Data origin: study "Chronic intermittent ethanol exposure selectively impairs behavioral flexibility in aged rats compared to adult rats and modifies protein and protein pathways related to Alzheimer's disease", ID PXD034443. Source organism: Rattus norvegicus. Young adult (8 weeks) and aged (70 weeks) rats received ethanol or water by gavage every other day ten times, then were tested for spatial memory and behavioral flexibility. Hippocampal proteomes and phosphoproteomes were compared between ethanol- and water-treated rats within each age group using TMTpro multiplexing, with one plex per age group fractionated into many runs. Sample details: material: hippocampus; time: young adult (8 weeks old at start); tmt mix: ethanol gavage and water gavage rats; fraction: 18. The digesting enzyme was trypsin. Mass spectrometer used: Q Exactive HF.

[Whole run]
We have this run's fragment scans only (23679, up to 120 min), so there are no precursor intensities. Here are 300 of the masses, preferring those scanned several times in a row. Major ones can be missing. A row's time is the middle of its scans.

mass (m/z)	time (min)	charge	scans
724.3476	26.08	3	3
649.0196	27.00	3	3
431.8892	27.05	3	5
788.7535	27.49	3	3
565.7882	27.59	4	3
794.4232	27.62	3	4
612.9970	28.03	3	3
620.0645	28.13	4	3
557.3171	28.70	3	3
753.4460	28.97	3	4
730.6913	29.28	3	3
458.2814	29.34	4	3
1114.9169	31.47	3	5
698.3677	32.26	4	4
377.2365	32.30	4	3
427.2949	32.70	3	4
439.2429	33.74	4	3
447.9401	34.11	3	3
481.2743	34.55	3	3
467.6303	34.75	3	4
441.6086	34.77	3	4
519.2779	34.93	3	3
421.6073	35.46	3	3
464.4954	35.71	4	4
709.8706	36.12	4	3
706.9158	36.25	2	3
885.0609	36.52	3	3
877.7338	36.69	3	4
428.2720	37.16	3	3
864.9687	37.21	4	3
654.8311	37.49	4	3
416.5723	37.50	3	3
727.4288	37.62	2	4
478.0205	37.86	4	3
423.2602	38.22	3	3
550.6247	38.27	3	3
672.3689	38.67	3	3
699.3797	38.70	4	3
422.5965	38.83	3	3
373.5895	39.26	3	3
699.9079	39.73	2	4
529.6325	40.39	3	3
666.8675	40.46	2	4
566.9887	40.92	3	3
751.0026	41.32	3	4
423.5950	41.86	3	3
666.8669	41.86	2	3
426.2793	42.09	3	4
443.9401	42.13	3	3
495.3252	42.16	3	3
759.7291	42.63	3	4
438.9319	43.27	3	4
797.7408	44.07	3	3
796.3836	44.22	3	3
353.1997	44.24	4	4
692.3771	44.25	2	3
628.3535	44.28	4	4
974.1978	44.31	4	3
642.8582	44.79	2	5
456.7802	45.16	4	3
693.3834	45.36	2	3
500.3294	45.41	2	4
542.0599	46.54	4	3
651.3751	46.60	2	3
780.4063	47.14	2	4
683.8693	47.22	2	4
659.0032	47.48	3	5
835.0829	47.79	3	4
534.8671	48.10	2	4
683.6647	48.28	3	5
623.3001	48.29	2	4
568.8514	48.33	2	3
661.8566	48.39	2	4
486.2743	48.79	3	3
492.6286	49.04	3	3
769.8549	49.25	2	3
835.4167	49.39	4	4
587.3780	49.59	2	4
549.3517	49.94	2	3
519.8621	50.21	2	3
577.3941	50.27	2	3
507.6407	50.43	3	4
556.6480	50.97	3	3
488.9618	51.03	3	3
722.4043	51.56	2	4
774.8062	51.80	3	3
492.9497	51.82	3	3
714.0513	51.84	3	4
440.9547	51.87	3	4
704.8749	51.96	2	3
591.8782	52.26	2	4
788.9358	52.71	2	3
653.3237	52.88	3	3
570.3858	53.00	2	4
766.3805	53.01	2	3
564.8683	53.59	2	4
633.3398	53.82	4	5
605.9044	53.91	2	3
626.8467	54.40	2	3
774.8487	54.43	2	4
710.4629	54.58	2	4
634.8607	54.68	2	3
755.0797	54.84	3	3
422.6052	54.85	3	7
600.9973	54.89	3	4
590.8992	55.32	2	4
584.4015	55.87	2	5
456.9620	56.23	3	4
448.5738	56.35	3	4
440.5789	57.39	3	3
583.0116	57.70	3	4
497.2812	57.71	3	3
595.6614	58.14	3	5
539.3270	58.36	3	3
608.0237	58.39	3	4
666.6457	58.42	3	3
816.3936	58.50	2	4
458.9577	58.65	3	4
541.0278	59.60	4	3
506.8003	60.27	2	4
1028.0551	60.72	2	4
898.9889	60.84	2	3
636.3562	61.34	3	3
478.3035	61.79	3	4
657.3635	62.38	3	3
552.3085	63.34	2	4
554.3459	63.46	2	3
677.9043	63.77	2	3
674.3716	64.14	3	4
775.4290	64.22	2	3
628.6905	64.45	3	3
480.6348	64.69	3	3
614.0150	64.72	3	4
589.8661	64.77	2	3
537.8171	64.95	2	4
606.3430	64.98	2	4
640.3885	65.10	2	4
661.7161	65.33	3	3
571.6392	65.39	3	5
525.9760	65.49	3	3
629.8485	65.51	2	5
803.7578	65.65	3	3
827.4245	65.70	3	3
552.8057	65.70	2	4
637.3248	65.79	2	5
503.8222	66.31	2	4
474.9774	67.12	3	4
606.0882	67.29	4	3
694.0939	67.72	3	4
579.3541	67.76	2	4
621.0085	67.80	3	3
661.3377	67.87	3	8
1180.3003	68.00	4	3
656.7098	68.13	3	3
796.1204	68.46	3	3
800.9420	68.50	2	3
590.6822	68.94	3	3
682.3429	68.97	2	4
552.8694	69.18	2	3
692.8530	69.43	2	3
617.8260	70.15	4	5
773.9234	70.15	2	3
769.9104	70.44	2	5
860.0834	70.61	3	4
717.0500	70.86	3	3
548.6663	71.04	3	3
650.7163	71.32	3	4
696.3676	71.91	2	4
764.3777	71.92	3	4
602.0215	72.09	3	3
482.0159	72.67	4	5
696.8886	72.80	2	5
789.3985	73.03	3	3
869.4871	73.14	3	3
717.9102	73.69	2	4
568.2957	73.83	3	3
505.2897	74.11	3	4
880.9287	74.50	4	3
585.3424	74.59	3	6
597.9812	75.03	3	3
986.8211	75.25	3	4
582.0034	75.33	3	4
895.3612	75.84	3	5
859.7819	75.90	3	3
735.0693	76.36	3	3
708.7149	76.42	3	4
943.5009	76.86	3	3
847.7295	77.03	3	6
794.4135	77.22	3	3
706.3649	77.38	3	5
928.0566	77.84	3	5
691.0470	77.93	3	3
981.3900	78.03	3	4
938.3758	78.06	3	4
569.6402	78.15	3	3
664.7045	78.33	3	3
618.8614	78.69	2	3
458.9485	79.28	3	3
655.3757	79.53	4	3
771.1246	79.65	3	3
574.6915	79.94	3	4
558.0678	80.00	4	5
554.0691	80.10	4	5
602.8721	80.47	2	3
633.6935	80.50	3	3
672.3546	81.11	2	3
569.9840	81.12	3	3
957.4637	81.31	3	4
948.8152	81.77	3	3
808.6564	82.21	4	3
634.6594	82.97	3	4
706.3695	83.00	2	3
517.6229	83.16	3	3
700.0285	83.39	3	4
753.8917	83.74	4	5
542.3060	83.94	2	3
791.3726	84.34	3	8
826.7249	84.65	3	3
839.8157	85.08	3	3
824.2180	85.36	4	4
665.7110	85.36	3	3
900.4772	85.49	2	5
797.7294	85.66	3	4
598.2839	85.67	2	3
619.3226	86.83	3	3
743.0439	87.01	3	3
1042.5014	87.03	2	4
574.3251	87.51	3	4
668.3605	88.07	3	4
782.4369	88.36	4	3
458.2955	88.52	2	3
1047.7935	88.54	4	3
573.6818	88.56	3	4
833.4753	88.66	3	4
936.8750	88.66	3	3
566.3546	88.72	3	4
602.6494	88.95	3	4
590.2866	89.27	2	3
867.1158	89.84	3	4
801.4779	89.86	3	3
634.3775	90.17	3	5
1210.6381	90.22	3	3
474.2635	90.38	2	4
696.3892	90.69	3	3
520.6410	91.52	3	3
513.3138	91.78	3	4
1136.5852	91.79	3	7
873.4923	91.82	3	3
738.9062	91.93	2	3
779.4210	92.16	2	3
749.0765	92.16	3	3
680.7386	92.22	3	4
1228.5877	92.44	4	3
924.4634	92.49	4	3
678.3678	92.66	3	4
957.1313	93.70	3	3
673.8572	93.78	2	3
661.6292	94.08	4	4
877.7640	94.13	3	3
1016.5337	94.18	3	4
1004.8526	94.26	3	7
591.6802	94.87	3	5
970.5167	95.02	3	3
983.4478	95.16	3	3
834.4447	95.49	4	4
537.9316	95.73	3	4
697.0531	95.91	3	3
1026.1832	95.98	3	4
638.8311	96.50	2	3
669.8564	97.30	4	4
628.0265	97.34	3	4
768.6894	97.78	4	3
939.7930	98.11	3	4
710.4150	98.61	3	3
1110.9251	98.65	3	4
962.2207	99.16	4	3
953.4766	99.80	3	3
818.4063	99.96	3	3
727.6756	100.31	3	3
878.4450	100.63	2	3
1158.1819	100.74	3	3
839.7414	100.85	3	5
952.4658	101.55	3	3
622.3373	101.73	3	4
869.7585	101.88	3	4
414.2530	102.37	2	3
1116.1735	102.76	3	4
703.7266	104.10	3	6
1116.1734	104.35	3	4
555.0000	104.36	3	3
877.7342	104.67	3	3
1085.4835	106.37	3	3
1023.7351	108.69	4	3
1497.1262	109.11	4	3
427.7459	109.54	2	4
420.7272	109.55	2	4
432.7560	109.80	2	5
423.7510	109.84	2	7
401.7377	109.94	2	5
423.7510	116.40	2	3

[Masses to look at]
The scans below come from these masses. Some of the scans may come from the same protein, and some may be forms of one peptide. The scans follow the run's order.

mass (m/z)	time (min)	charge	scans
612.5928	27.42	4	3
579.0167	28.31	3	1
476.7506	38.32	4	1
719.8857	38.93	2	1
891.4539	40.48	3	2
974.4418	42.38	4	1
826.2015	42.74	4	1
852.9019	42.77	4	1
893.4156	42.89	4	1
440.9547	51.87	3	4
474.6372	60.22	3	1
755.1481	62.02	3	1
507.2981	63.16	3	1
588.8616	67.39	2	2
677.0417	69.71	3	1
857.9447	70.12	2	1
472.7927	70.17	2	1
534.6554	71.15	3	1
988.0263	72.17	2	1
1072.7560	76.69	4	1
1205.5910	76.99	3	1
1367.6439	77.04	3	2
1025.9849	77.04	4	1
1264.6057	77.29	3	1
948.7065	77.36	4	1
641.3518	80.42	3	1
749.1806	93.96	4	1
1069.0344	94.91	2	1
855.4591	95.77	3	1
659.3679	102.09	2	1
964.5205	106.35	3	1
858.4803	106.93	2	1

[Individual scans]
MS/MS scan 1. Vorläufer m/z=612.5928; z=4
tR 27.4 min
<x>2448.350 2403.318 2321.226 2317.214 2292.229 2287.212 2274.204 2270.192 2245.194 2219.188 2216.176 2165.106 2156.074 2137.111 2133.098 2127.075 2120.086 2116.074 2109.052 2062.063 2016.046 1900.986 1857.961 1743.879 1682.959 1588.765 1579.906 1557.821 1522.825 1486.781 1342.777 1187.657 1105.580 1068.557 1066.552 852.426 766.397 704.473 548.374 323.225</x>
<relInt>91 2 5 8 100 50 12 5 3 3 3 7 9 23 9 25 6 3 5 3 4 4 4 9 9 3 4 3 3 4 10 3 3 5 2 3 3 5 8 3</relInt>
Putative peptide: [+304.2071]-ETTESPRPVGQAADRPK[+304.2071]
Posterior probability: 0.90
Protein: Reticulon-1 (Rtn1, Q64548)
Fragment ions: 548.37 y2, 704.47 y3, 852.43 b5, 1105.58 b7, 1342.78 y10, 1486.78 b11, 1557.82 b12, 1682.96 y13, 1743.88 b14

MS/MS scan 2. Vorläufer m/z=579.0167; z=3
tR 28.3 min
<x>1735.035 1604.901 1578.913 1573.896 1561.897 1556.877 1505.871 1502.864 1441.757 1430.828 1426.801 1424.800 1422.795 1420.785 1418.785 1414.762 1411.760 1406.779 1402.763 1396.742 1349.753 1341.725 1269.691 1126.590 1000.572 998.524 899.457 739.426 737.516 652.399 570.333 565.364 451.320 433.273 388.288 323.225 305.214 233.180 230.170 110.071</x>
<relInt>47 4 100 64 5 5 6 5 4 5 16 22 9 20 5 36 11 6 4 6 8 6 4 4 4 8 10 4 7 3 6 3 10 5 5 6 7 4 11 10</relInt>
Putative peptide: [+304.2071]-K[+304.2071]VC[+57.0215]SSNK[+304.2071]
Posterior probability: 0.90
Protein: Serine/threonine-protein kinase STK11 (Stk11, D4AE59)
Fragment ions: 305.21 tag ion, 451.32 y1, 565.36 y2, 652.40 y3, 737.52 b1, 739.43 y4, 899.46 y5, 998.52 y6, 1735.04 prec

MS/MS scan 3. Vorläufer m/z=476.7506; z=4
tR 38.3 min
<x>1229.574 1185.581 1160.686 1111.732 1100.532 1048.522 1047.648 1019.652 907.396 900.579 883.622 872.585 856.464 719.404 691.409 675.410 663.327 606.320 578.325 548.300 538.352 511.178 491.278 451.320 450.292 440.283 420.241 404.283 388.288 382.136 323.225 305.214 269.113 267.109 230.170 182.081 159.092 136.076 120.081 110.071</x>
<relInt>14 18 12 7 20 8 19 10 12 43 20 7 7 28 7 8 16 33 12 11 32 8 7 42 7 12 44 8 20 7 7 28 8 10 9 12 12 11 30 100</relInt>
Putative peptide: [+304.2071]-DWLHEDEHSK[+304.2071]
Posterior probability: 0.99
Protein: Rap guanine nucleotide exchange factor 5 (Rapgef5, P83900)
Fragment ions: 110.07 imm(H), 159.09 imm(W), 267.11 int. HE, 305.21 tag ion, 382.14 int. HED, 420.24 b1, 451.32 y1, 511.18 int. HEDE, 538.35 y2, 578.33 a2, 606.32 b2, 675.41 y3, 691.41 a3, 719.40 b3, 856.46 b4, 1048.52 y6, 1100.53 b6, 1185.58 y7, 1229.57 b7

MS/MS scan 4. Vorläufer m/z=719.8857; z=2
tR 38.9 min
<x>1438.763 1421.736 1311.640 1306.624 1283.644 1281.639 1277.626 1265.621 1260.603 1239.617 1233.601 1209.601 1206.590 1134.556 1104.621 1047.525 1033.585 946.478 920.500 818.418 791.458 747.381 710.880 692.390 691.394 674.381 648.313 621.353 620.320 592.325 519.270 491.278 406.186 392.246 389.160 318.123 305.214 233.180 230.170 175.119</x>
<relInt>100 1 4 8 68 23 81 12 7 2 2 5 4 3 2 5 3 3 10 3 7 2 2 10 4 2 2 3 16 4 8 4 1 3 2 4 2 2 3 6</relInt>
Putative peptide: [+304.2071]-STQAVELAC[+57.0215]R
Posterior probability: 0.99
Protein: Ataxin-10 (Atxn10, Q9ER24)
Fragment ions: 175.12 y1, 305.21 tag ion, 318.12 y2-NH3, 389.16 y3-NH3, 392.25 b1, 406.19 y3, 519.27 y4, 621.35 b3, 648.31 y5, 674.38 b4-H2O, 692.39 b4, 710.88 prec-H2O^2, 747.38 y6, 791.46 b5, 818.42 y7, 920.50 b6, 946.48 y8, 1033.59 b7, 1047.53 y9, 1104.62 b8, 1438.76 prec

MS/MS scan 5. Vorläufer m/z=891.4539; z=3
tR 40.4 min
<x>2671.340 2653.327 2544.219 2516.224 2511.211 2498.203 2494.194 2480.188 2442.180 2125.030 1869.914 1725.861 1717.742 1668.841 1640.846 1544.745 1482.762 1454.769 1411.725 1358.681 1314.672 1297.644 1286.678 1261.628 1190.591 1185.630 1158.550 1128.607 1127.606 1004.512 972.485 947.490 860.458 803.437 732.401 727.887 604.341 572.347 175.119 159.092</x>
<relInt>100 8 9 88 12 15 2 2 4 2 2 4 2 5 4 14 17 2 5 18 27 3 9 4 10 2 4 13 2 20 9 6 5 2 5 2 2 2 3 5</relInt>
Putative peptide: [+304.2071]-GARPAQQDGEPAWGSGAGAGVVSSR
Posterior probability: 0.99
Protein: Reticulon-1 (Rtn1, Q64548)
Fragment ions: 159.09 imm(W), 175.12 y1, 572.35 b3-NH3, 604.34 y6, 732.40 y8, 803.44 y9, 860.46 y10, 947.49 y11, 1004.51 y12, 1128.61 b8, 1185.63 b9, 1190.59 y13, 1261.63 y14, 1286.68 a10, 1297.64 b10-NH3, 1314.67 b10, 1358.68 y15, 1411.73 b11, 1454.77 a12, 1482.76 b12, 1544.75 y17, 1640.85 a13, 1668.84 b13, 1725.86 b14, 1869.91 b16

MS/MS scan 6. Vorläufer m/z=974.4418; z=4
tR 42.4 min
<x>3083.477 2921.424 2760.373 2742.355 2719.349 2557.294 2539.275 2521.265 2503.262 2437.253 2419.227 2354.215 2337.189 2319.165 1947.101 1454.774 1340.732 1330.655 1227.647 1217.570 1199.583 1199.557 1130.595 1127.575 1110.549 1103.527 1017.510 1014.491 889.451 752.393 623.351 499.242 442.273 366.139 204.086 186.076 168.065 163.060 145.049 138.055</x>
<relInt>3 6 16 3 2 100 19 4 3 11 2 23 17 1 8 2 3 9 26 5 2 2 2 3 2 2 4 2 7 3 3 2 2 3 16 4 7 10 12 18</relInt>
Putative peptide: [+304.2071]-HEN[+1540.5285]NTNLPIQHEFSLTR
Posterior probability: 0.90
Protein: Thy-1 membrane glycoprotein (Thy1, P01830)
Fragment ions: 138.06 HexNAc fragment, 168.07 HexNAc-2H2O, 186.08 HexNAc-H2O, 204.09 HexNAc, 366.14 HexHexNAc, 442.27 b1, 499.24 b6-NH3^2, 623.35 y5, 752.39 y6, 889.45 y7, 1014.49 b6, 1017.51 y8, 1110.55 b7-NH3, 1127.58 b7, 1130.60 y9, 1227.65 y10, 1340.73 y11, 1454.77 y12, 2354.22 Y0, 2557.29 Y1, 2760.37 Y2

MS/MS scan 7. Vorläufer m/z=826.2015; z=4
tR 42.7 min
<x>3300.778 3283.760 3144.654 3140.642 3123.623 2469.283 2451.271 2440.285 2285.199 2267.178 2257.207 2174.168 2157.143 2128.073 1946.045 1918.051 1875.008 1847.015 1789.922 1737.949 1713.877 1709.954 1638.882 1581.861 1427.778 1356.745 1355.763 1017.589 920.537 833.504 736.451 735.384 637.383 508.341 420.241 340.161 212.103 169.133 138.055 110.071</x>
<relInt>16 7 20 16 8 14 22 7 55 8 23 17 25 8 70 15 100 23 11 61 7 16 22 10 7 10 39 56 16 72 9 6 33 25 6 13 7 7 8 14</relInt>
Putative peptide: [+304.2071]-DSEVSTK[+304.2071]PEGVHAPNQPSPVEGK[+304.2071]
Posterior probability: 0.99
Protein: Reticulon-1 (Rtn1, Q64548)
Fragment ions: 110.07 imm(H), 212.10 int. PN, 340.16 int. PNQ, 420.24 b1, 508.34 y2, 637.38 y3, 735.38 b4, 736.45 y4, 833.50 y5, 920.54 y6, 1017.59 y7, 1355.76 b7, 1356.75 y10, 1427.78 y11, 1581.86 b9, 1638.88 b10, 1709.95 a11, 1737.95 b11, 1847.02 a12, 1875.01 b12, 1918.05 a13, 1946.05 b13, 2157.14 b15, 2257.21 a16, 2267.18 b16-H2O, 2285.20 b16, 2451.27 b18-H2O, 2469.28 b18

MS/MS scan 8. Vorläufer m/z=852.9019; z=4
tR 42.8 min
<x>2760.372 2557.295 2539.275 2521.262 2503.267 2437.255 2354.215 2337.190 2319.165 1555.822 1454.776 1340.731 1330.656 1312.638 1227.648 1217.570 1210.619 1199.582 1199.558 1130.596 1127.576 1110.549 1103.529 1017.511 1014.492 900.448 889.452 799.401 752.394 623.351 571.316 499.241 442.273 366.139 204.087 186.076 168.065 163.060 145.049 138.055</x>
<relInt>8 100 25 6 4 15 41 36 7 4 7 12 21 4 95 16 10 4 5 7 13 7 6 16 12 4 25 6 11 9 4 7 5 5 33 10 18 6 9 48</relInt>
Putative peptide: [+304.2071]-HEN[+1054.3700]NTNLPIQHEFSLTR
Posterior probability: 0.90
Protein: Thy-1 membrane glycoprotein (Thy1, P01830)
Fragment ions: 138.06 HexNAc fragment, 168.07 HexNAc-2H2O, 186.08 HexNAc-H2O, 204.09 HexNAc, 366.14 HexHexNAc, 442.27 b1, 499.24 b6-NH3^2, 571.32 b2, 623.35 y5, 752.39 y6, 799.40 b4, 889.45 y7, 900.45 b5, 1014.49 b6, 1017.51 y8, 1110.55 b7-NH3, 1127.58 b7, 1130.60 y9, 1210.62 y10-NH3, 1227.65 y10, 1340.73 y11, 1454.78 y12, 1555.82 y13, 2354.22 Y0, 2557.30 Y1, 2760.37 Y2

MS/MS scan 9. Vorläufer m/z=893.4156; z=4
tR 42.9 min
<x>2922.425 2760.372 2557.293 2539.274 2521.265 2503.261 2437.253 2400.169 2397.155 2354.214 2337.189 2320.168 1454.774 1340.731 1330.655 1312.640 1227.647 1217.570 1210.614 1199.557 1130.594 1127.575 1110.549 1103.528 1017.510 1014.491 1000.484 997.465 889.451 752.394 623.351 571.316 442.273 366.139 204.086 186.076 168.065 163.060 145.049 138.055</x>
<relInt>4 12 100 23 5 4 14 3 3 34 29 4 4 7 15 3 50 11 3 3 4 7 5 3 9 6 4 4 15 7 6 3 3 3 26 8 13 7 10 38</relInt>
Putative peptide: [+304.2071]-HEN[+1216.4229]NTNLPIQHEFSLTR
Posterior probability: 0.90
Protein: Thy-1 membrane glycoprotein (Thy1, P01830)
Fragment ions: 138.06 HexNAc fragment, 168.07 HexNAc-2H2O, 186.08 HexNAc-H2O, 204.09 HexNAc, 366.14 HexHexNAc, 442.27 b1, 571.32 b2, 623.35 y5, 752.39 y6, 889.45 y7, 997.47 b6-NH3, 1000.48 y8-NH3, 1014.49 b6, 1017.51 y8, 1110.55 b7-NH3, 1127.58 b7, 1130.59 y9, 1210.61 y10-NH3, 1227.65 y10, 1340.73 y11, 1454.77 y12, 2354.21 Y0, 2557.29 Y1, 2760.37 Y2, 2922.43 Y3

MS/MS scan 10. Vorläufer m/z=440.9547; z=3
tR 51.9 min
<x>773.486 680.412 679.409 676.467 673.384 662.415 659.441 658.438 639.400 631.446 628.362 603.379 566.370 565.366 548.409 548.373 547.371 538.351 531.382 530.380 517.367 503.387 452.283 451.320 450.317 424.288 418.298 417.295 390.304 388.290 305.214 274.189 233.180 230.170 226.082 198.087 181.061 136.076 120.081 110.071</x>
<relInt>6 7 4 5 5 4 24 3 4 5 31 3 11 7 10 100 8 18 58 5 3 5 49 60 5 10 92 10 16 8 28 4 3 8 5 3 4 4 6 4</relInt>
Putative peptide: [+304.2071]-LGLAPNK[+304.2071]
Posterior probability: 0.35
Protein: Decapping mRNA 2 (Dcp2, A0A096MK19), if the peptide is right
Fragment ions: 305.21 tag ion, 390.30 a1, 418.30 b1, 451.32 y1, 452.28 y6^2, 565.37 y2, 631.45 a4, 659.44 b4, 662.42 y3

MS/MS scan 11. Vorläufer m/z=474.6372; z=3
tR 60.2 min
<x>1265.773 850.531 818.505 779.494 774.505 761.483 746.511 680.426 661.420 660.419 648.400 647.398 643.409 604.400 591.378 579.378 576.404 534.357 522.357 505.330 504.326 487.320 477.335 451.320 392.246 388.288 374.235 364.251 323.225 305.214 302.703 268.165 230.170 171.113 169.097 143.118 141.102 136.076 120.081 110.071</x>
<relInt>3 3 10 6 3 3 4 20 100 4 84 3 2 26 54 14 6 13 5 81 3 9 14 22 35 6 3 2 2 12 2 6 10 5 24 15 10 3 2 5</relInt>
Putative peptide: [+304.2071]-SLVGLGGT[-18.0106]K[+304.2071]
Posterior probability: 0.90
Protein: Keratin, type II cytoskeletal 2 epidermal (KRT2, P35908, Homo sapiens) (or a close relative), a common contaminant
Fragment ions: 143.12 int. GL-CO, 171.11 int. GL, 305.21 tag ion, 364.25 a1, 392.25 b1, 451.32 y1, 477.34 a2, 487.32 b2-H2O, 505.33 b2, 534.36 y2, 576.40 a3, 591.38 y3, 604.40 b3, 643.41 b4-H2O, 648.40 y4, 661.42 b4, 746.51 a5, 761.48 y5, 774.51 b5, 818.51 y6

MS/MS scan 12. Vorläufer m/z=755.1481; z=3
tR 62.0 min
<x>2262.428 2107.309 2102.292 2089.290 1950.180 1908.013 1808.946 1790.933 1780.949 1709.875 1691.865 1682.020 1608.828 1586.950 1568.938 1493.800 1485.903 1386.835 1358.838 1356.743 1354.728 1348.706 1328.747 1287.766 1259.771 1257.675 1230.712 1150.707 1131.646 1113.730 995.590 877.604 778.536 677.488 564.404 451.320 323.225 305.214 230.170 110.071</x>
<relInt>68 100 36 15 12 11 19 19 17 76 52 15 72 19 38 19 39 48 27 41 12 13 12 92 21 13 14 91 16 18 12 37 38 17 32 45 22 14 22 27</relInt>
Putative peptide: [+304.2071]-ANK[+304.2071]LDHVVTIIK[+304.2071]
Posterior probability: 0.99
Protein: Protein arginine N-methyltransferase 1 (Prmt1, Q63009)
Fragment ions: 110.07 imm(H), 305.21 tag ion, 451.32 y1, 564.40 y2, 677.49 y3, 778.54 y4, 877.60 y5, 1113.73 y7, 1150.71 b5, 1259.77 a6, 1287.77 b6, 1358.84 a7, 1386.84 b7, 1485.90 b8, 1568.94 b9-H2O, 1586.95 b9, 1682.02 b10-H2O

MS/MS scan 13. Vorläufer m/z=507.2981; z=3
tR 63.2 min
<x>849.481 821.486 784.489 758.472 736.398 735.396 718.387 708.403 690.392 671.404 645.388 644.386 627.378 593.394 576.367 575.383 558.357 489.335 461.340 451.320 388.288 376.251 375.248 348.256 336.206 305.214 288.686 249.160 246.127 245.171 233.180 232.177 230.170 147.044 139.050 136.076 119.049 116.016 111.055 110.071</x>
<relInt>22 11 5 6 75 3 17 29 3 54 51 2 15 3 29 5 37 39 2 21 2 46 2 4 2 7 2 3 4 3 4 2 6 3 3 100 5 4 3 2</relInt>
Putative peptide: [+304.2071]-ALSC[+57.0215]LYGK[+304.2071]
Posterior probability: 0.99
Protein: Kynurenine--oxoglutarate transaminase 3 (Kyat3, Q58FK9)
Fragment ions: 136.08 imm(Y), 305.21 tag ion, 336.21 y3^2, 348.26 a1, 376.25 b1, 451.32 y1, 461.34 a2, 489.34 b2, 558.36 b3-H2O, 576.37 b3, 671.40 y3, 708.40 a4, 718.39 b4-H2O, 736.40 b4, 784.49 y4, 821.49 a5, 849.48 b5

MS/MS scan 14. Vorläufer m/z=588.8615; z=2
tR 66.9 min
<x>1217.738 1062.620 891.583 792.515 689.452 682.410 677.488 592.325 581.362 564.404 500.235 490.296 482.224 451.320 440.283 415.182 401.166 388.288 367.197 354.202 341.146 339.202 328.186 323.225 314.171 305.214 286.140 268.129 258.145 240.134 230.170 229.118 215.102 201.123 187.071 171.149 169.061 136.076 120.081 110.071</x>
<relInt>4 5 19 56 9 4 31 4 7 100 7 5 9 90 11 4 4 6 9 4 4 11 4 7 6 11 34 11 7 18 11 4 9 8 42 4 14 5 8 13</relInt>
Putative peptide: EGVVDILK[+304.2071]
Posterior probability: 0.99
Protein: Tyrosine-protein phosphatase non-receptor type 5 (Ptpn5, P35234)
Fragment ions: 169.06 b2-H2O, 187.07 b2, 201.12 int. DI-CO, 215.10 int. VD, 229.12 int. DI, 258.15 a3, 268.13 b3-H2O, 286.14 b3, 305.21 tag ion, 314.17 int. VVD, 328.19 int. VDI, 367.20 b4-H2O, 451.32 y1, 482.22 b5-H2O, 500.24 b5, 564.40 y2, 677.49 y3, 792.52 y4, 891.58 y5

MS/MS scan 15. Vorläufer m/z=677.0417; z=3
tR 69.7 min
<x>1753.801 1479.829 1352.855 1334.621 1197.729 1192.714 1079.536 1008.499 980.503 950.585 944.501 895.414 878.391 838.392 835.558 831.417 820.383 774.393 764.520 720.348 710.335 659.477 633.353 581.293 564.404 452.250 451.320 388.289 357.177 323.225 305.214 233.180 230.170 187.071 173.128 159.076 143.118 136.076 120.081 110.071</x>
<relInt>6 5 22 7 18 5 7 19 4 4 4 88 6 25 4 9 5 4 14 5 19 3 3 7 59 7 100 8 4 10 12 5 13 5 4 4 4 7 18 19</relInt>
Putative peptide: [+304.2071]-M[+15.9949]EEQGLADASLLK[+304.2071]
Posterior probability: 0.99
Protein: Ataxin-10 (Atxn10, Q9ER24)
Fragment ions: 159.08 int. AS, 187.07 int. AD, 305.21 tag ion, 357.18 int. GLAD, 451.32 y1, 452.25 b1, 564.40 y2, 581.29 b2, 659.48 y3-H2O, 710.34 b3, 764.52 y4, 774.39 b4-CH4SO, 820.38 b4-H2O, 831.42 b5-CH4SO, 835.56 y5, 838.39 b4, 878.39 b5-NH3, 895.41 b5, 944.50 b6-CH4SO, 950.59 y6, 980.50 a6, 1008.50 b6, 1079.54 b7, 1334.62 b10-H2O

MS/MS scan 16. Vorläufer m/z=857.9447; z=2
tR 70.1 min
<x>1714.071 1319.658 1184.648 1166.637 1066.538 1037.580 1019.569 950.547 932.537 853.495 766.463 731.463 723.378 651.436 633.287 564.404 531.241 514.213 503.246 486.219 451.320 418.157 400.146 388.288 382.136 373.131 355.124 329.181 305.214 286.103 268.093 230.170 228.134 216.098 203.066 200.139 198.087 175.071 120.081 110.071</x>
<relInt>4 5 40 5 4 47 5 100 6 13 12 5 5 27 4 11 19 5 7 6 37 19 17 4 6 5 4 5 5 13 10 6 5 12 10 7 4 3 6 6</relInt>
Putative peptide: DSTNIFSPSDSLK[+304.2071]
Posterior probability: 0.99
Protein: Ataxin-10 (Atxn10, Q9ER24)
Fragment ions: 120.08 imm(F), 175.07 a2, 198.09 int. TN-H2O, 200.14 int. NI-CO, 203.07 b2, 216.10 int. TN, 228.13 int. NI, 286.10 b3-H2O, 305.21 tag ion, 329.18 int. TNI, 400.15 b4-H2O, 418.16 b4, 451.32 y1, 503.25 a5, 514.21 b5-NH3, 531.24 b5, 564.40 y2, 651.44 y3, 766.46 y4, 853.50 y5, 932.54 y6-H2O, 950.55 y6, 1019.57 y7-H2O, 1037.58 y7, 1166.64 y8-H2O, 1184.65 y8

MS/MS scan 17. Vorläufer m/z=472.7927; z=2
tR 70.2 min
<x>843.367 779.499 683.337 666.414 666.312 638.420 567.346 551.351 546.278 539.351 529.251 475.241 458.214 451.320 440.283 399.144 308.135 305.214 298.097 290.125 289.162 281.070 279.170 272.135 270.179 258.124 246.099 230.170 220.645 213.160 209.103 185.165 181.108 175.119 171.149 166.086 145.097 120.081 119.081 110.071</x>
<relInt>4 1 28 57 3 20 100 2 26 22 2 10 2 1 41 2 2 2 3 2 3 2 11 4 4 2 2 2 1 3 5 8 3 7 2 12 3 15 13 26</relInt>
Putative peptide: unassigned

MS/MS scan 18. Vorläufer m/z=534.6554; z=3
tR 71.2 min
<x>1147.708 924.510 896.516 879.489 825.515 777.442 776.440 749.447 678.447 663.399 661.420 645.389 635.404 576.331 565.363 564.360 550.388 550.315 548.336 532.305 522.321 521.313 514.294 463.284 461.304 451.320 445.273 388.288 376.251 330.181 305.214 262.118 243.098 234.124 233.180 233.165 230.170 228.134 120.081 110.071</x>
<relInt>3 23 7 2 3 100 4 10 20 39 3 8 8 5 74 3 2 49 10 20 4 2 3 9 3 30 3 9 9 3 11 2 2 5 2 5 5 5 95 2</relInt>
Putative peptide: [+304.2071]-ASSLNFLNK[+304.2071]
Posterior probability: 0.99
Protein: Kinesin light chain (Klc2, A0A8I5Y868)
Fragment ions: 120.08 imm(F), 228.13 int. LN, 234.12 int. NF-CO, 262.12 int. NF, 305.21 tag ion, 376.25 b1, 445.27 b2-H2O, 451.32 y1, 463.28 b2, 522.32 a3, 532.31 b3-H2O, 548.34 y2-NH3, 550.32 b3, 565.36 y2, 635.40 a4, 645.39 b4-H2O, 661.42 y3-NH3, 663.40 b4, 678.45 y3, 749.45 a5, 777.44 b5, 825.52 y4, 896.52 a6, 924.51 b6

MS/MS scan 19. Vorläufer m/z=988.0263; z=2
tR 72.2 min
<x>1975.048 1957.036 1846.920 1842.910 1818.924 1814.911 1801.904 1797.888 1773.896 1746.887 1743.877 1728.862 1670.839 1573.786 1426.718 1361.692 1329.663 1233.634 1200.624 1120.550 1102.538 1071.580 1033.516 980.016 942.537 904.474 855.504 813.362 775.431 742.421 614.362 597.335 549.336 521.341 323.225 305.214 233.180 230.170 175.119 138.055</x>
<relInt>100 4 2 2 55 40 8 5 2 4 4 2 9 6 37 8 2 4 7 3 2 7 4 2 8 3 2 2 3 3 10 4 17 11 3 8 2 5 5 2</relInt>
Putative peptide: [+304.2071]-PFPEEESLQPLTQR
Posterior probability: 0.99
Protein: Mitochondrial uncoupling protein 4 (Slc25a27, Q9EPH5)
Fragment ions: 175.12 y1, 305.21 tag ion, 521.34 a2, 549.34 b2, 597.34 y5-NH3, 614.36 y5, 742.42 y6, 775.43 b4, 855.50 y7, 904.47 b5, 942.54 y8, 1033.52 b6, 1071.58 y9, 1102.54 b7-H2O, 1120.55 b7, 1200.62 y10, 1233.63 b8, 1329.66 y11, 1361.69 b9, 1426.72 y12, 1573.79 y13, 1975.05 prec

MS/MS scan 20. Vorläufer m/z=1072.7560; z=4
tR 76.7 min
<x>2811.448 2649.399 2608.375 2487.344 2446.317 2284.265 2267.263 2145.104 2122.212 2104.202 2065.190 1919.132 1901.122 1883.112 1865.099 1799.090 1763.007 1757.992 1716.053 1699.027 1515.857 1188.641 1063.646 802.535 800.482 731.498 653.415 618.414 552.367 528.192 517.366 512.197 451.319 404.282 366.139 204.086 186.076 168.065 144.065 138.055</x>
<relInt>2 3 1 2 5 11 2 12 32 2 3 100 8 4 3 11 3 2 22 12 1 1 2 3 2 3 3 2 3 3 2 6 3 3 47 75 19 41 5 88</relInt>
Putative peptide: [+304.2071]-VLTLANFTTK[+304.2071] with an N-glycan of about 2571 Da, composition not settled, taking the precursor as the M+1 isotope peak
Posterior probability: 0.90
Protein: Thy-1 membrane glycoprotein (Thy1, P01830)
Fragment ions: 138.06 HexNAc fragment, 144.07 HexNAc fragment, 168.07 HexNAc-2H2O, 186.08 HexNAc-H2O, 204.09 HexNAc, 366.14 HexHexNAc, 404.28 b1, 451.32 y1, 512.20 HexHexNAcFuc, 517.37 b2, 528.19 Hex2HexNAc, 552.37 y2, 618.41 b3, 653.42 y3, 731.50 b4, 800.48 y4, 802.54 b5, 1063.65 b7, 1716.05 Y0, 1919.13 Y1, 2065.19 Y1+Fuc, 2122.21 Y2, 2284.27 Y3, 2446.32 Y4, 2608.38 Y5

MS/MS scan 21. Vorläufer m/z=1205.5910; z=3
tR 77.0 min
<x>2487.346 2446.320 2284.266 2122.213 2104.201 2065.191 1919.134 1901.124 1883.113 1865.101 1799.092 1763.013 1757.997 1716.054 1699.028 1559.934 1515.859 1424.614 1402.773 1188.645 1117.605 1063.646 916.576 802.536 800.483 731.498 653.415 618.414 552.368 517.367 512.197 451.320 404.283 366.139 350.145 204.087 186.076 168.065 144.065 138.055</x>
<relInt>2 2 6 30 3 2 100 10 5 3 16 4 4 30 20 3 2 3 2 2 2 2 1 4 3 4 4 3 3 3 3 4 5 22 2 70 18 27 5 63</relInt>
Putative peptide: [+304.2071]-VLTLANFTTK[+304.2071], glycosylated (about 1899 Da of glycan, composition uncertain)
Posterior probability: 0.90
Protein: Thy-1 membrane glycoprotein (Thy1, P01830)
Fragment ions: 138.06 HexNAc fragment, 144.07 HexNAc fragment, 168.07 HexNAc-2H2O, 186.08 HexNAc-H2O, 204.09 HexNAc, 366.14 HexHexNAc, 404.28 b1, 451.32 y1, 512.20 HexHexNAcFuc, 517.37 b2, 552.37 y2, 618.41 b3, 653.42 y3, 731.50 b4, 800.48 y4, 802.54 b5, 916.58 b6, 1063.65 b7, 1716.05 Y0, 1919.13 Y1, 2065.19 Y1+Fuc, 2122.21 Y2, 2284.27 Y3, 2446.32 Y4

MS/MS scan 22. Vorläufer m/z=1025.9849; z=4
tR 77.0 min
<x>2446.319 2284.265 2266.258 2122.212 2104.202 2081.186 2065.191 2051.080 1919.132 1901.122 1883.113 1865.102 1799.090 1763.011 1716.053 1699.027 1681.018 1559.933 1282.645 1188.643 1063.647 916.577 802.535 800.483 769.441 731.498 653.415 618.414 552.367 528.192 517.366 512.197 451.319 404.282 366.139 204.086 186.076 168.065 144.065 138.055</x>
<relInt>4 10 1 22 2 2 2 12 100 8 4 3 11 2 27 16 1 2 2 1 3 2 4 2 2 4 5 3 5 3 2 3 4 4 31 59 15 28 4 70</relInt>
Putative peptide: [+304.2071]-VLTLANFTTK[+304.2071], glycosylated (about 2385 Da of glycan, composition uncertain)
Posterior probability: 0.90
Protein: Thy-1 membrane glycoprotein (Thy1, P01830)
Fragment ions: 138.06 HexNAc fragment, 144.07 HexNAc fragment, 168.07 HexNAc-2H2O, 186.08 HexNAc-H2O, 204.09 HexNAc, 366.14 HexHexNAc, 404.28 b1, 451.32 y1, 512.20 HexHexNAcFuc, 517.37 b2, 528.19 Hex2HexNAc, 552.37 y2, 618.41 b3, 653.42 y3, 731.50 b4, 800.48 y4, 802.54 b5, 916.58 b6, 1063.65 b7, 1716.05 Y0, 1919.13 Y1, 2065.19 Y1+Fuc, 2122.21 Y2, 2284.27 Y3, 2446.32 Y4

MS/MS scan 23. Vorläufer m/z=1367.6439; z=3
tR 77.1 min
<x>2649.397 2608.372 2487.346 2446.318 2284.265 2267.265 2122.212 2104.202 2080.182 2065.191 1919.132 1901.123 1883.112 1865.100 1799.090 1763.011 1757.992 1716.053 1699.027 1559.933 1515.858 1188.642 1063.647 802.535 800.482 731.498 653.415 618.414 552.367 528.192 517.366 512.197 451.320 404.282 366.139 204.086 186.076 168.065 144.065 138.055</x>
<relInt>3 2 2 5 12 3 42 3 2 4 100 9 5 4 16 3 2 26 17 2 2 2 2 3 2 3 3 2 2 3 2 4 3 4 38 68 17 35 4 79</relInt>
Putative peptide: [+304.2071]-VLTLANFTTK[+304.2071] plus an N-glycan near 2385 Da; its composition is open
Posterior probability: 0.90
Protein: Thy-1 membrane glycoprotein (Thy1, P01830)
Fragment ions: 138.06 HexNAc fragment, 144.07 HexNAc fragment, 168.07 HexNAc-2H2O, 186.08 HexNAc-H2O, 204.09 HexNAc, 366.14 HexHexNAc, 404.28 b1, 451.32 y1, 512.20 HexHexNAcFuc, 517.37 b2, 528.19 Hex2HexNAc, 552.37 y2, 618.41 b3, 653.42 y3, 731.50 b4, 800.48 y4, 802.54 b5, 1063.65 b7, 1716.05 Y0, 1919.13 Y1, 2065.19 Y1+Fuc, 2122.21 Y2, 2284.27 Y3, 2446.32 Y4, 2608.37 Y5

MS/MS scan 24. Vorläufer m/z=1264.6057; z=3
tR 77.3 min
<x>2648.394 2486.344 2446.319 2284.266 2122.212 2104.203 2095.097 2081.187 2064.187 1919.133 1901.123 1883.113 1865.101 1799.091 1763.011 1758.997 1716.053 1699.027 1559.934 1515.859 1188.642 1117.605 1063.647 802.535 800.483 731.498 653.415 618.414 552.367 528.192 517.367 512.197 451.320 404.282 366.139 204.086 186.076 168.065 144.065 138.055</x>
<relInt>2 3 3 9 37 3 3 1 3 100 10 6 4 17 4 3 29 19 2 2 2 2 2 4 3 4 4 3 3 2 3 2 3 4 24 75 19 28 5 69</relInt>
Putative peptide: [+304.2071]-VLTLANFTTK[+304.2071] carrying about 2076 Da of N-glycan of unsettled composition
Posterior probability: 0.90
Protein: Thy-1 membrane glycoprotein (Thy1, P01830)
Fragment ions: 138.06 HexNAc fragment, 144.07 HexNAc fragment, 168.07 HexNAc-2H2O, 186.08 HexNAc-H2O, 204.09 HexNAc, 366.14 HexHexNAc, 404.28 b1, 451.32 y1, 517.37 b2, 528.19 Hex2HexNAc, 552.37 y2, 618.41 b3, 653.42 y3, 731.50 b4, 800.48 y4, 802.54 b5, 1063.65 b7, 1716.05 Y0, 1919.13 Y1, 2122.21 Y2, 2284.27 Y3, 2446.32 Y4

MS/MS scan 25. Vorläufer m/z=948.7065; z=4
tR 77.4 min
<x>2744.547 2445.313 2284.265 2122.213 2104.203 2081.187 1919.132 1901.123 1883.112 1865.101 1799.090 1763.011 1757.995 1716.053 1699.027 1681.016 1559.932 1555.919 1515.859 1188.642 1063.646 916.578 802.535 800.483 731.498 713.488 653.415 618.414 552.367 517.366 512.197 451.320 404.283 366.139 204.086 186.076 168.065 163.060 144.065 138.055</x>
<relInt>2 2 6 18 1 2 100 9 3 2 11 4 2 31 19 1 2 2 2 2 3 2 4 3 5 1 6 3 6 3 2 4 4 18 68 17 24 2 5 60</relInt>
Putative peptide: [+304.2071]-VLTLANFTTK[+304.2071] with an N-glycan of about 2076 Da, composition not settled
Posterior probability: 0.90
Protein: Thy-1 membrane glycoprotein (Thy1, P01830)
Fragment ions: 138.06 HexNAc fragment, 144.07 HexNAc fragment, 168.07 HexNAc-2H2O, 186.08 HexNAc-H2O, 204.09 HexNAc, 366.14 HexHexNAc, 404.28 b1, 451.32 y1, 517.37 b2, 552.37 y2, 618.41 b3, 653.42 y3, 713.49 b4-H2O, 731.50 b4, 800.48 y4, 802.54 b5, 916.58 b6, 1063.65 b7, 1716.05 Y0, 1919.13 Y1, 2122.21 Y2, 2284.27 Y3

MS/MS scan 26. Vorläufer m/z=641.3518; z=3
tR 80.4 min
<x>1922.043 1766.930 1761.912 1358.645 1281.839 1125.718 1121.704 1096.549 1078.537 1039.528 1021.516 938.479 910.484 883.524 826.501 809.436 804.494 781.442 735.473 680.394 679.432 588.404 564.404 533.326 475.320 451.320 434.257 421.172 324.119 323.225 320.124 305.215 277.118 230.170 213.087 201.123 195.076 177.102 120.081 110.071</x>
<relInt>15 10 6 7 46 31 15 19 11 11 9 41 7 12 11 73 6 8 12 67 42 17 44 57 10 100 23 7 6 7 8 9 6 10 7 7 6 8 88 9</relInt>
Putative peptide: [+304.2071]-EVFEETGFDIK[+304.2071]
Posterior probability: 0.99
Protein: Decapping mRNA 2 (Dcp2, A0A096MK19)
Fragment ions: 120.08 imm(F), 277.12 int. FE, 305.22 tag ion, 320.12 int. GFD, 421.17 int. TGFD, 434.26 b1, 451.32 y1, 533.33 b2, 564.40 y2, 679.43 y3, 680.39 b3, 781.44 a4, 809.44 b4, 826.50 y4, 883.52 y5, 910.48 a5, 938.48 b5, 1021.52 b6-H2O, 1039.53 b6, 1078.54 b7-H2O, 1096.55 b7, 1358.65 b9, 1922.04 prec

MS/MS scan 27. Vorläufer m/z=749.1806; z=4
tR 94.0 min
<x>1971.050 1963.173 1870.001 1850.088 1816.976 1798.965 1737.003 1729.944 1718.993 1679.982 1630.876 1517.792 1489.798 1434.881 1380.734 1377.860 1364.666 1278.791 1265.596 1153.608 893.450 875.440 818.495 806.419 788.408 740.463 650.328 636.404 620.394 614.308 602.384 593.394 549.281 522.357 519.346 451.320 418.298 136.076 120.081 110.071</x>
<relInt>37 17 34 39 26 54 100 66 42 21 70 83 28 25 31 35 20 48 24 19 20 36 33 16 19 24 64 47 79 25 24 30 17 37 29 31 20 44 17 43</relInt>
Putative peptide: [+304.2071]-DK[+304.2071]VVLDVGSGTGILC[+57.0215]MFAAK[+304.2071]
Posterior probability: 0.95
Protein: Protein arginine N-methyltransferase 1 (Prmt1, Q63009)
Fragment ions: 120.08 imm(F), 451.32 y1, 522.36 y2, 593.39 y3, 740.46 y4, 1278.79 b6, 1377.86 b7, 1434.88 b8, 1679.98 b11, 1718.99 b12-H2O, 1737.00 b12, 1850.09 b13, 1963.17 b14

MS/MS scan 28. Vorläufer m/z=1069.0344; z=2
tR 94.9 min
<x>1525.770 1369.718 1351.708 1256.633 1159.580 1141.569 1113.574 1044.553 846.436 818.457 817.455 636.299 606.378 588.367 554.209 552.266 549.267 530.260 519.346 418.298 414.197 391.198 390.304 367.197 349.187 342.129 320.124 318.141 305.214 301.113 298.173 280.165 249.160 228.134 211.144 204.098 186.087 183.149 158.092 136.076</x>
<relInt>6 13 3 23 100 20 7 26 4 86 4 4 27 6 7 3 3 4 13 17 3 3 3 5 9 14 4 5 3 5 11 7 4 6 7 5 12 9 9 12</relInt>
Putative peptide: [+304.2071]-LTSPDPEDPLSSYINAN
Posterior probability: 0.99
Protein: Tyrosine-protein phosphatase non-receptor type 5 (Ptpn5, P35234)
Fragment ions: 136.08 imm(Y), 183.15 int. PL-CO, 186.09 y2-H2O, 204.10 y2, 211.14 int. PL, 228.13 int. IN, 301.11 y3-NH3, 305.21 tag ion, 318.14 y3, 342.13 int. DPE, 390.30 a1, 391.20 int. YIN, 414.20 y4-NH3, 418.30 b1, 519.35 b2, 552.27 int. PEDPL, 554.21 int. PDPED, 588.37 b3-H2O, 606.38 b3, 818.46 b5, 1044.55 b7, 1141.57 b8-H2O, 1159.58 b8, 1256.63 b9, 1351.71 b10-H2O, 1369.72 b10, 1525.77 b12-H2O

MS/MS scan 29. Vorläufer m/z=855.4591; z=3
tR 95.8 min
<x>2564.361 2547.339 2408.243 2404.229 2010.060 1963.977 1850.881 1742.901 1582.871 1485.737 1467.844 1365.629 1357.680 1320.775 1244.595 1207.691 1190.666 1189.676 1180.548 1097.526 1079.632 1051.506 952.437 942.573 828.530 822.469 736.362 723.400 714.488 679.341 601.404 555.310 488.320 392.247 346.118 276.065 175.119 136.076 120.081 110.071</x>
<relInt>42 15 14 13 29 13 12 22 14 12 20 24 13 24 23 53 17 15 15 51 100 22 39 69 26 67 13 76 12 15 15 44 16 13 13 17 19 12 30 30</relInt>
Putative peptide: [+304.2071]-SYPAVC[+57.0215]DFLQHNNLLSILR
Posterior probability: 0.99
Protein: Protein phosphatase 3 catalytic subunit alpha (Ppp3ca, P63329)
Fragment ions: 110.07 imm(H), 120.08 imm(F), 136.08 imm(Y), 175.12 y1, 276.07 int. C[+57.0215]D, 392.25 b1, 488.32 y4, 555.31 b2, 601.40 y5, 714.49 y6, 723.40 b4, 822.47 b5, 828.53 y7, 942.57 y8, 1079.63 y9, 1097.53 b7, 1189.68 y10-H2O, 1190.67 y10-NH3, 1207.69 y10, 1244.60 b8, 1320.78 y11, 1357.68 b9, 1467.84 y12, 1485.74 b10, 1582.87 y13, 1742.90 y14, 1850.88 b13, 1963.98 b14, 2010.06 y17, 2564.36 prec

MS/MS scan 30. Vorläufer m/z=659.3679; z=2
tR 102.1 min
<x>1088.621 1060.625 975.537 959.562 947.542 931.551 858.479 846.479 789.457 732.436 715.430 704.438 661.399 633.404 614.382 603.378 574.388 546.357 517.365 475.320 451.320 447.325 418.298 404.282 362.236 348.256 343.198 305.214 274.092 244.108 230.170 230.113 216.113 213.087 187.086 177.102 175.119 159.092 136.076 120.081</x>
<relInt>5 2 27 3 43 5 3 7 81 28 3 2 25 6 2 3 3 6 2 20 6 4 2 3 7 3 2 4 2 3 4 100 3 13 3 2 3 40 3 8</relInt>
Putative peptide: [+304.2071]-GLWAGWIPN
Posterior probability: 0.99
Protein: Mitochondrial uncoupling protein 4 (Slc25a27, Q9EPH5)
Fragment ions: 159.09 imm(W), 213.09 y2-NH3, 216.11 int. GW-CO, 230.11 y2, 244.11 int. GW, 305.21 tag ion, 343.20 y3, 362.24 b1, 447.33 a2, 475.32 b2, 633.40 a3, 661.40 b3, 704.44 a4, 732.44 b4, 789.46 b5, 947.54 a6, 975.54 b6, 1060.63 a7, 1088.62 b7

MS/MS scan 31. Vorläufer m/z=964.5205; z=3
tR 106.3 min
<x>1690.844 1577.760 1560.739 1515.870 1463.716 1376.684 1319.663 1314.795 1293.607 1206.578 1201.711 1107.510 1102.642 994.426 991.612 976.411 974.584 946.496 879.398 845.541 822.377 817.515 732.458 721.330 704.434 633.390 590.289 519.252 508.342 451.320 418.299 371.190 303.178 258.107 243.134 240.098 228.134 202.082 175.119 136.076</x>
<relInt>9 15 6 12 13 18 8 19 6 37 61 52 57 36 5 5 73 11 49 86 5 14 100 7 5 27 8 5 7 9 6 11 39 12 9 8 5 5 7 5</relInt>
Putative peptide: [+304.2071]-LTNVLEQVLNSGLVIDGTMATDQR
Posterior probability: 0.99
Protein: D-2-hydroxyglutarate dehydrogenase, mitochondrial (D2hgdh, P84850)
Fragment ions: 175.12 y1, 202.08 int. NS, 228.13 int. QV, 240.10 int. EQ-H2O, 243.13 int. LE, 258.11 int. EQ, 303.18 y2, 371.19 int. LEQ, 418.30 b1, 519.25 y4, 590.29 y5, 633.39 b3, 721.33 y6, 732.46 b4, 822.38 y7, 845.54 b5, 879.40 y8, 974.58 b6, 976.41 y9-H2O, 994.43 y9, 1102.64 b7, 1107.51 y10, 1201.71 b8, 1206.58 y11, 1314.80 b9, 1319.66 y12, 1376.68 y13, 1463.72 y14, 1515.87 b11, 1560.74 y15-NH3, 1577.76 y15, 1690.84 y16

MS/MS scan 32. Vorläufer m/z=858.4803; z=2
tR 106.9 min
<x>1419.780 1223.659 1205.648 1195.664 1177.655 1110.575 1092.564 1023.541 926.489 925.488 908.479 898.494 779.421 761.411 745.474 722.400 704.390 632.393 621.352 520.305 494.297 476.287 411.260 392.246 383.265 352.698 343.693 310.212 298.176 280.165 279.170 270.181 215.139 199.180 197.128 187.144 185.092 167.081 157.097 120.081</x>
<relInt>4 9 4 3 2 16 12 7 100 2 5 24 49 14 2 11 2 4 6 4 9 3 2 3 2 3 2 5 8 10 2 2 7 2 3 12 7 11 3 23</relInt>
Putative peptide: [+304.2071]-SQTTGFPSLITIF
Posterior probability: 0.99
Protein: Protein phosphatase 3 catalytic subunit alpha (Ppp3ca, P63329) (or a close relative)
Fragment ions: 120.08 imm(F), 157.10 int. PS-CO, 167.08 int. PS-H2O, 185.09 int. PS, 187.14 int. IT-CO, 197.13 int. IT-H2O, 215.14 int. IT, 279.17 y2, 280.17 int. PSL-H2O, 298.18 int. PSL, 392.25 b1, 411.26 int. PSLI, 520.31 b2, 621.35 b3, 704.39 b4-H2O, 722.40 b4, 761.41 b5-H2O, 779.42 b5, 898.49 a6, 908.48 b6-H2O, 926.49 b6, 1023.54 b7, 1092.56 b8-H2O, 1110.58 b8, 1195.66 a9, 1205.65 b9-H2O, 1223.66 b9, 1419.78 b11-H2O

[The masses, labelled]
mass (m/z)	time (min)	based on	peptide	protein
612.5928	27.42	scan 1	[+304.2071]-ETTESPRPVGQAADRPK[+304.2071]	Rtn1
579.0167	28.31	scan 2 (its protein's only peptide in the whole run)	[+304.2071]-K[+304.2071]VC[+57.0215]SSNK[+304.2071]	Stk11 (rests on one peptide)
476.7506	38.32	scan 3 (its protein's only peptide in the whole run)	[+304.2071]-DWLHEDEHSK[+304.2071]	Rapgef5 (rests on one peptide)
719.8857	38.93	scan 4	[+304.2071]-STQAVELAC[+57.0215]R	Atxn10
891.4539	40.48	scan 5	[+304.2071]-GARPAQQDGEPAWGSGAGAGVVSSR	Rtn1
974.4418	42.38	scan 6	[+304.2071]-HEN[+1540.5285]NTNLPIQHEFSLTR	Thy1
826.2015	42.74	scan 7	[+304.2071]-DSEVSTK[+304.2071]PEGVHAPNQPSPVEGK[+304.2071]	Rtn1
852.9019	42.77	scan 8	[+304.2071]-HEN[+1054.3700]NTNLPIQHEFSLTR	Thy1
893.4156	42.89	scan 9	[+304.2071]-HEN[+1216.4229]NTNLPIQHEFSLTR	Thy1
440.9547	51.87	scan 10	[+304.2071]-LGLAPNK[+304.2071] (only a guess)	Dcp2, if the peptide is right
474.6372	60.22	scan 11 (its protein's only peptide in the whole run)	[+304.2071]-SLVGLGGT[-18.0106]K[+304.2071]	KRT2 of Homo sapiens (or a close relative), a contaminant (rests on one peptide)
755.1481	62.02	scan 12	[+304.2071]-ANK[+304.2071]LDHVVTIIK[+304.2071]	Prmt1
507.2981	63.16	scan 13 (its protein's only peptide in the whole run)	[+304.2071]-ALSC[+57.0215]LYGK[+304.2071]	Kyat3 (rests on one peptide)
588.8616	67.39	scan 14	EGVVDILK[+304.2071]	Ptpn5
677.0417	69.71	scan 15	[+304.2071]-M[+15.9949]EEQGLADASLLK[+304.2071]	Atxn10
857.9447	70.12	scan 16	DSTNIFSPSDSLK[+304.2071]	Atxn10
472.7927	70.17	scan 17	no label	-
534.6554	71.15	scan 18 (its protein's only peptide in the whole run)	[+304.2071]-ASSLNFLNK[+304.2071]	Klc2 (rests on one peptide)
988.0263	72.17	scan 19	[+304.2071]-PFPEEESLQPLTQR	Slc25a27
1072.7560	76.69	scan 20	[+304.2071]-VLTLANFTTK[+304.2071], glycosylated (about 2571 Da of glycan, composition uncertain), taking the precursor as the M+1 isotope peak	Thy1
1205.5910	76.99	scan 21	[+304.2071]-VLTLANFTTK[+304.2071] carrying about 1899 Da of N-glycan of unsettled composition	Thy1
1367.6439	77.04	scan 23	[+304.2071]-VLTLANFTTK[+304.2071], glycosylated (about 2385 Da of glycan, composition uncertain)	Thy1
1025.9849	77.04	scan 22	[+304.2071]-VLTLANFTTK[+304.2071] carrying about 2385 Da of N-glycan of unsettled composition	Thy1
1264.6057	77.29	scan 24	[+304.2071]-VLTLANFTTK[+304.2071] with an N-glycan of about 2076 Da, composition not settled	Thy1
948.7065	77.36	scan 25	[+304.2071]-VLTLANFTTK[+304.2071], glycosylated (about 2076 Da of glycan, composition uncertain)	Thy1
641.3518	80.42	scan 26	[+304.2071]-EVFEETGFDIK[+304.2071]	Dcp2
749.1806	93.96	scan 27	[+304.2071]-DK[+304.2071]VVLDVGSGTGILC[+57.0215]MFAAK[+304.2071]	Prmt1
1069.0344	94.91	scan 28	[+304.2071]-LTSPDPEDPLSSYINAN	Ptpn5
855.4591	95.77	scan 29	[+304.2071]-SYPAVC[+57.0215]DFLQHNNLLSILR	Ppp3ca
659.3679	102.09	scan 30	[+304.2071]-GLWAGWIPN	Slc25a27
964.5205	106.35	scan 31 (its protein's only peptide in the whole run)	[+304.2071]-LTNVLEQVLNSGLVIDGTMATDQR	D2hgdh (rests on one peptide)
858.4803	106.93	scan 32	[+304.2071]-SQTTGFPSLITIF	Ppp3ca (or a close relative)

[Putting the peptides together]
- Scans 1, 5 and 7: 3 peptides of Reticulon-1 (Rtn1, Q64548). These scans cover residues 35-59, 224-246 and 367-383 of its 777 residues.
- Scans 4, 15 and 16: 3 peptides of Ataxin-10 (Atxn10, Q9ER24). These scans cover residues 57-66, 346-358 and 439-451 of its 475 residues.
- Scans 6, 8, 9, 20, 21, 22, 23, 24 and 25: 2 peptides of Thy-1 membrane glycoprotein (Thy1, P01830). These scans cover residues 40-56 and 88-97 of its 161 residues.
- Scans 12 and 27: 2 peptides of Protein arginine N-methyltransferase 1 (Prmt1, Q63009). These scans cover residues 71-90 and 114-125 of its 353 residues.
- Scans 14 and 28: 2 peptides of Tyrosine-protein phosphatase non-receptor type 5 (Ptpn5, P35234). These scans cover residues 145-161 and 323-330 of its 369 residues.
- Scans 19 and 30: 2 peptides of Mitochondrial uncoupling protein 4 (Slc25a27, Q9EPH5). These scans cover residues 2-15 and 187-195 of its 365 residues.
- Scans 29 and 32: 2 peptides of Protein phosphatase 3 catalytic subunit alpha (Ppp3ca, P63329). These scans cover residues 261-279 and 294-306 of its 521 residues. 1 of the peptides could also come from a close relative.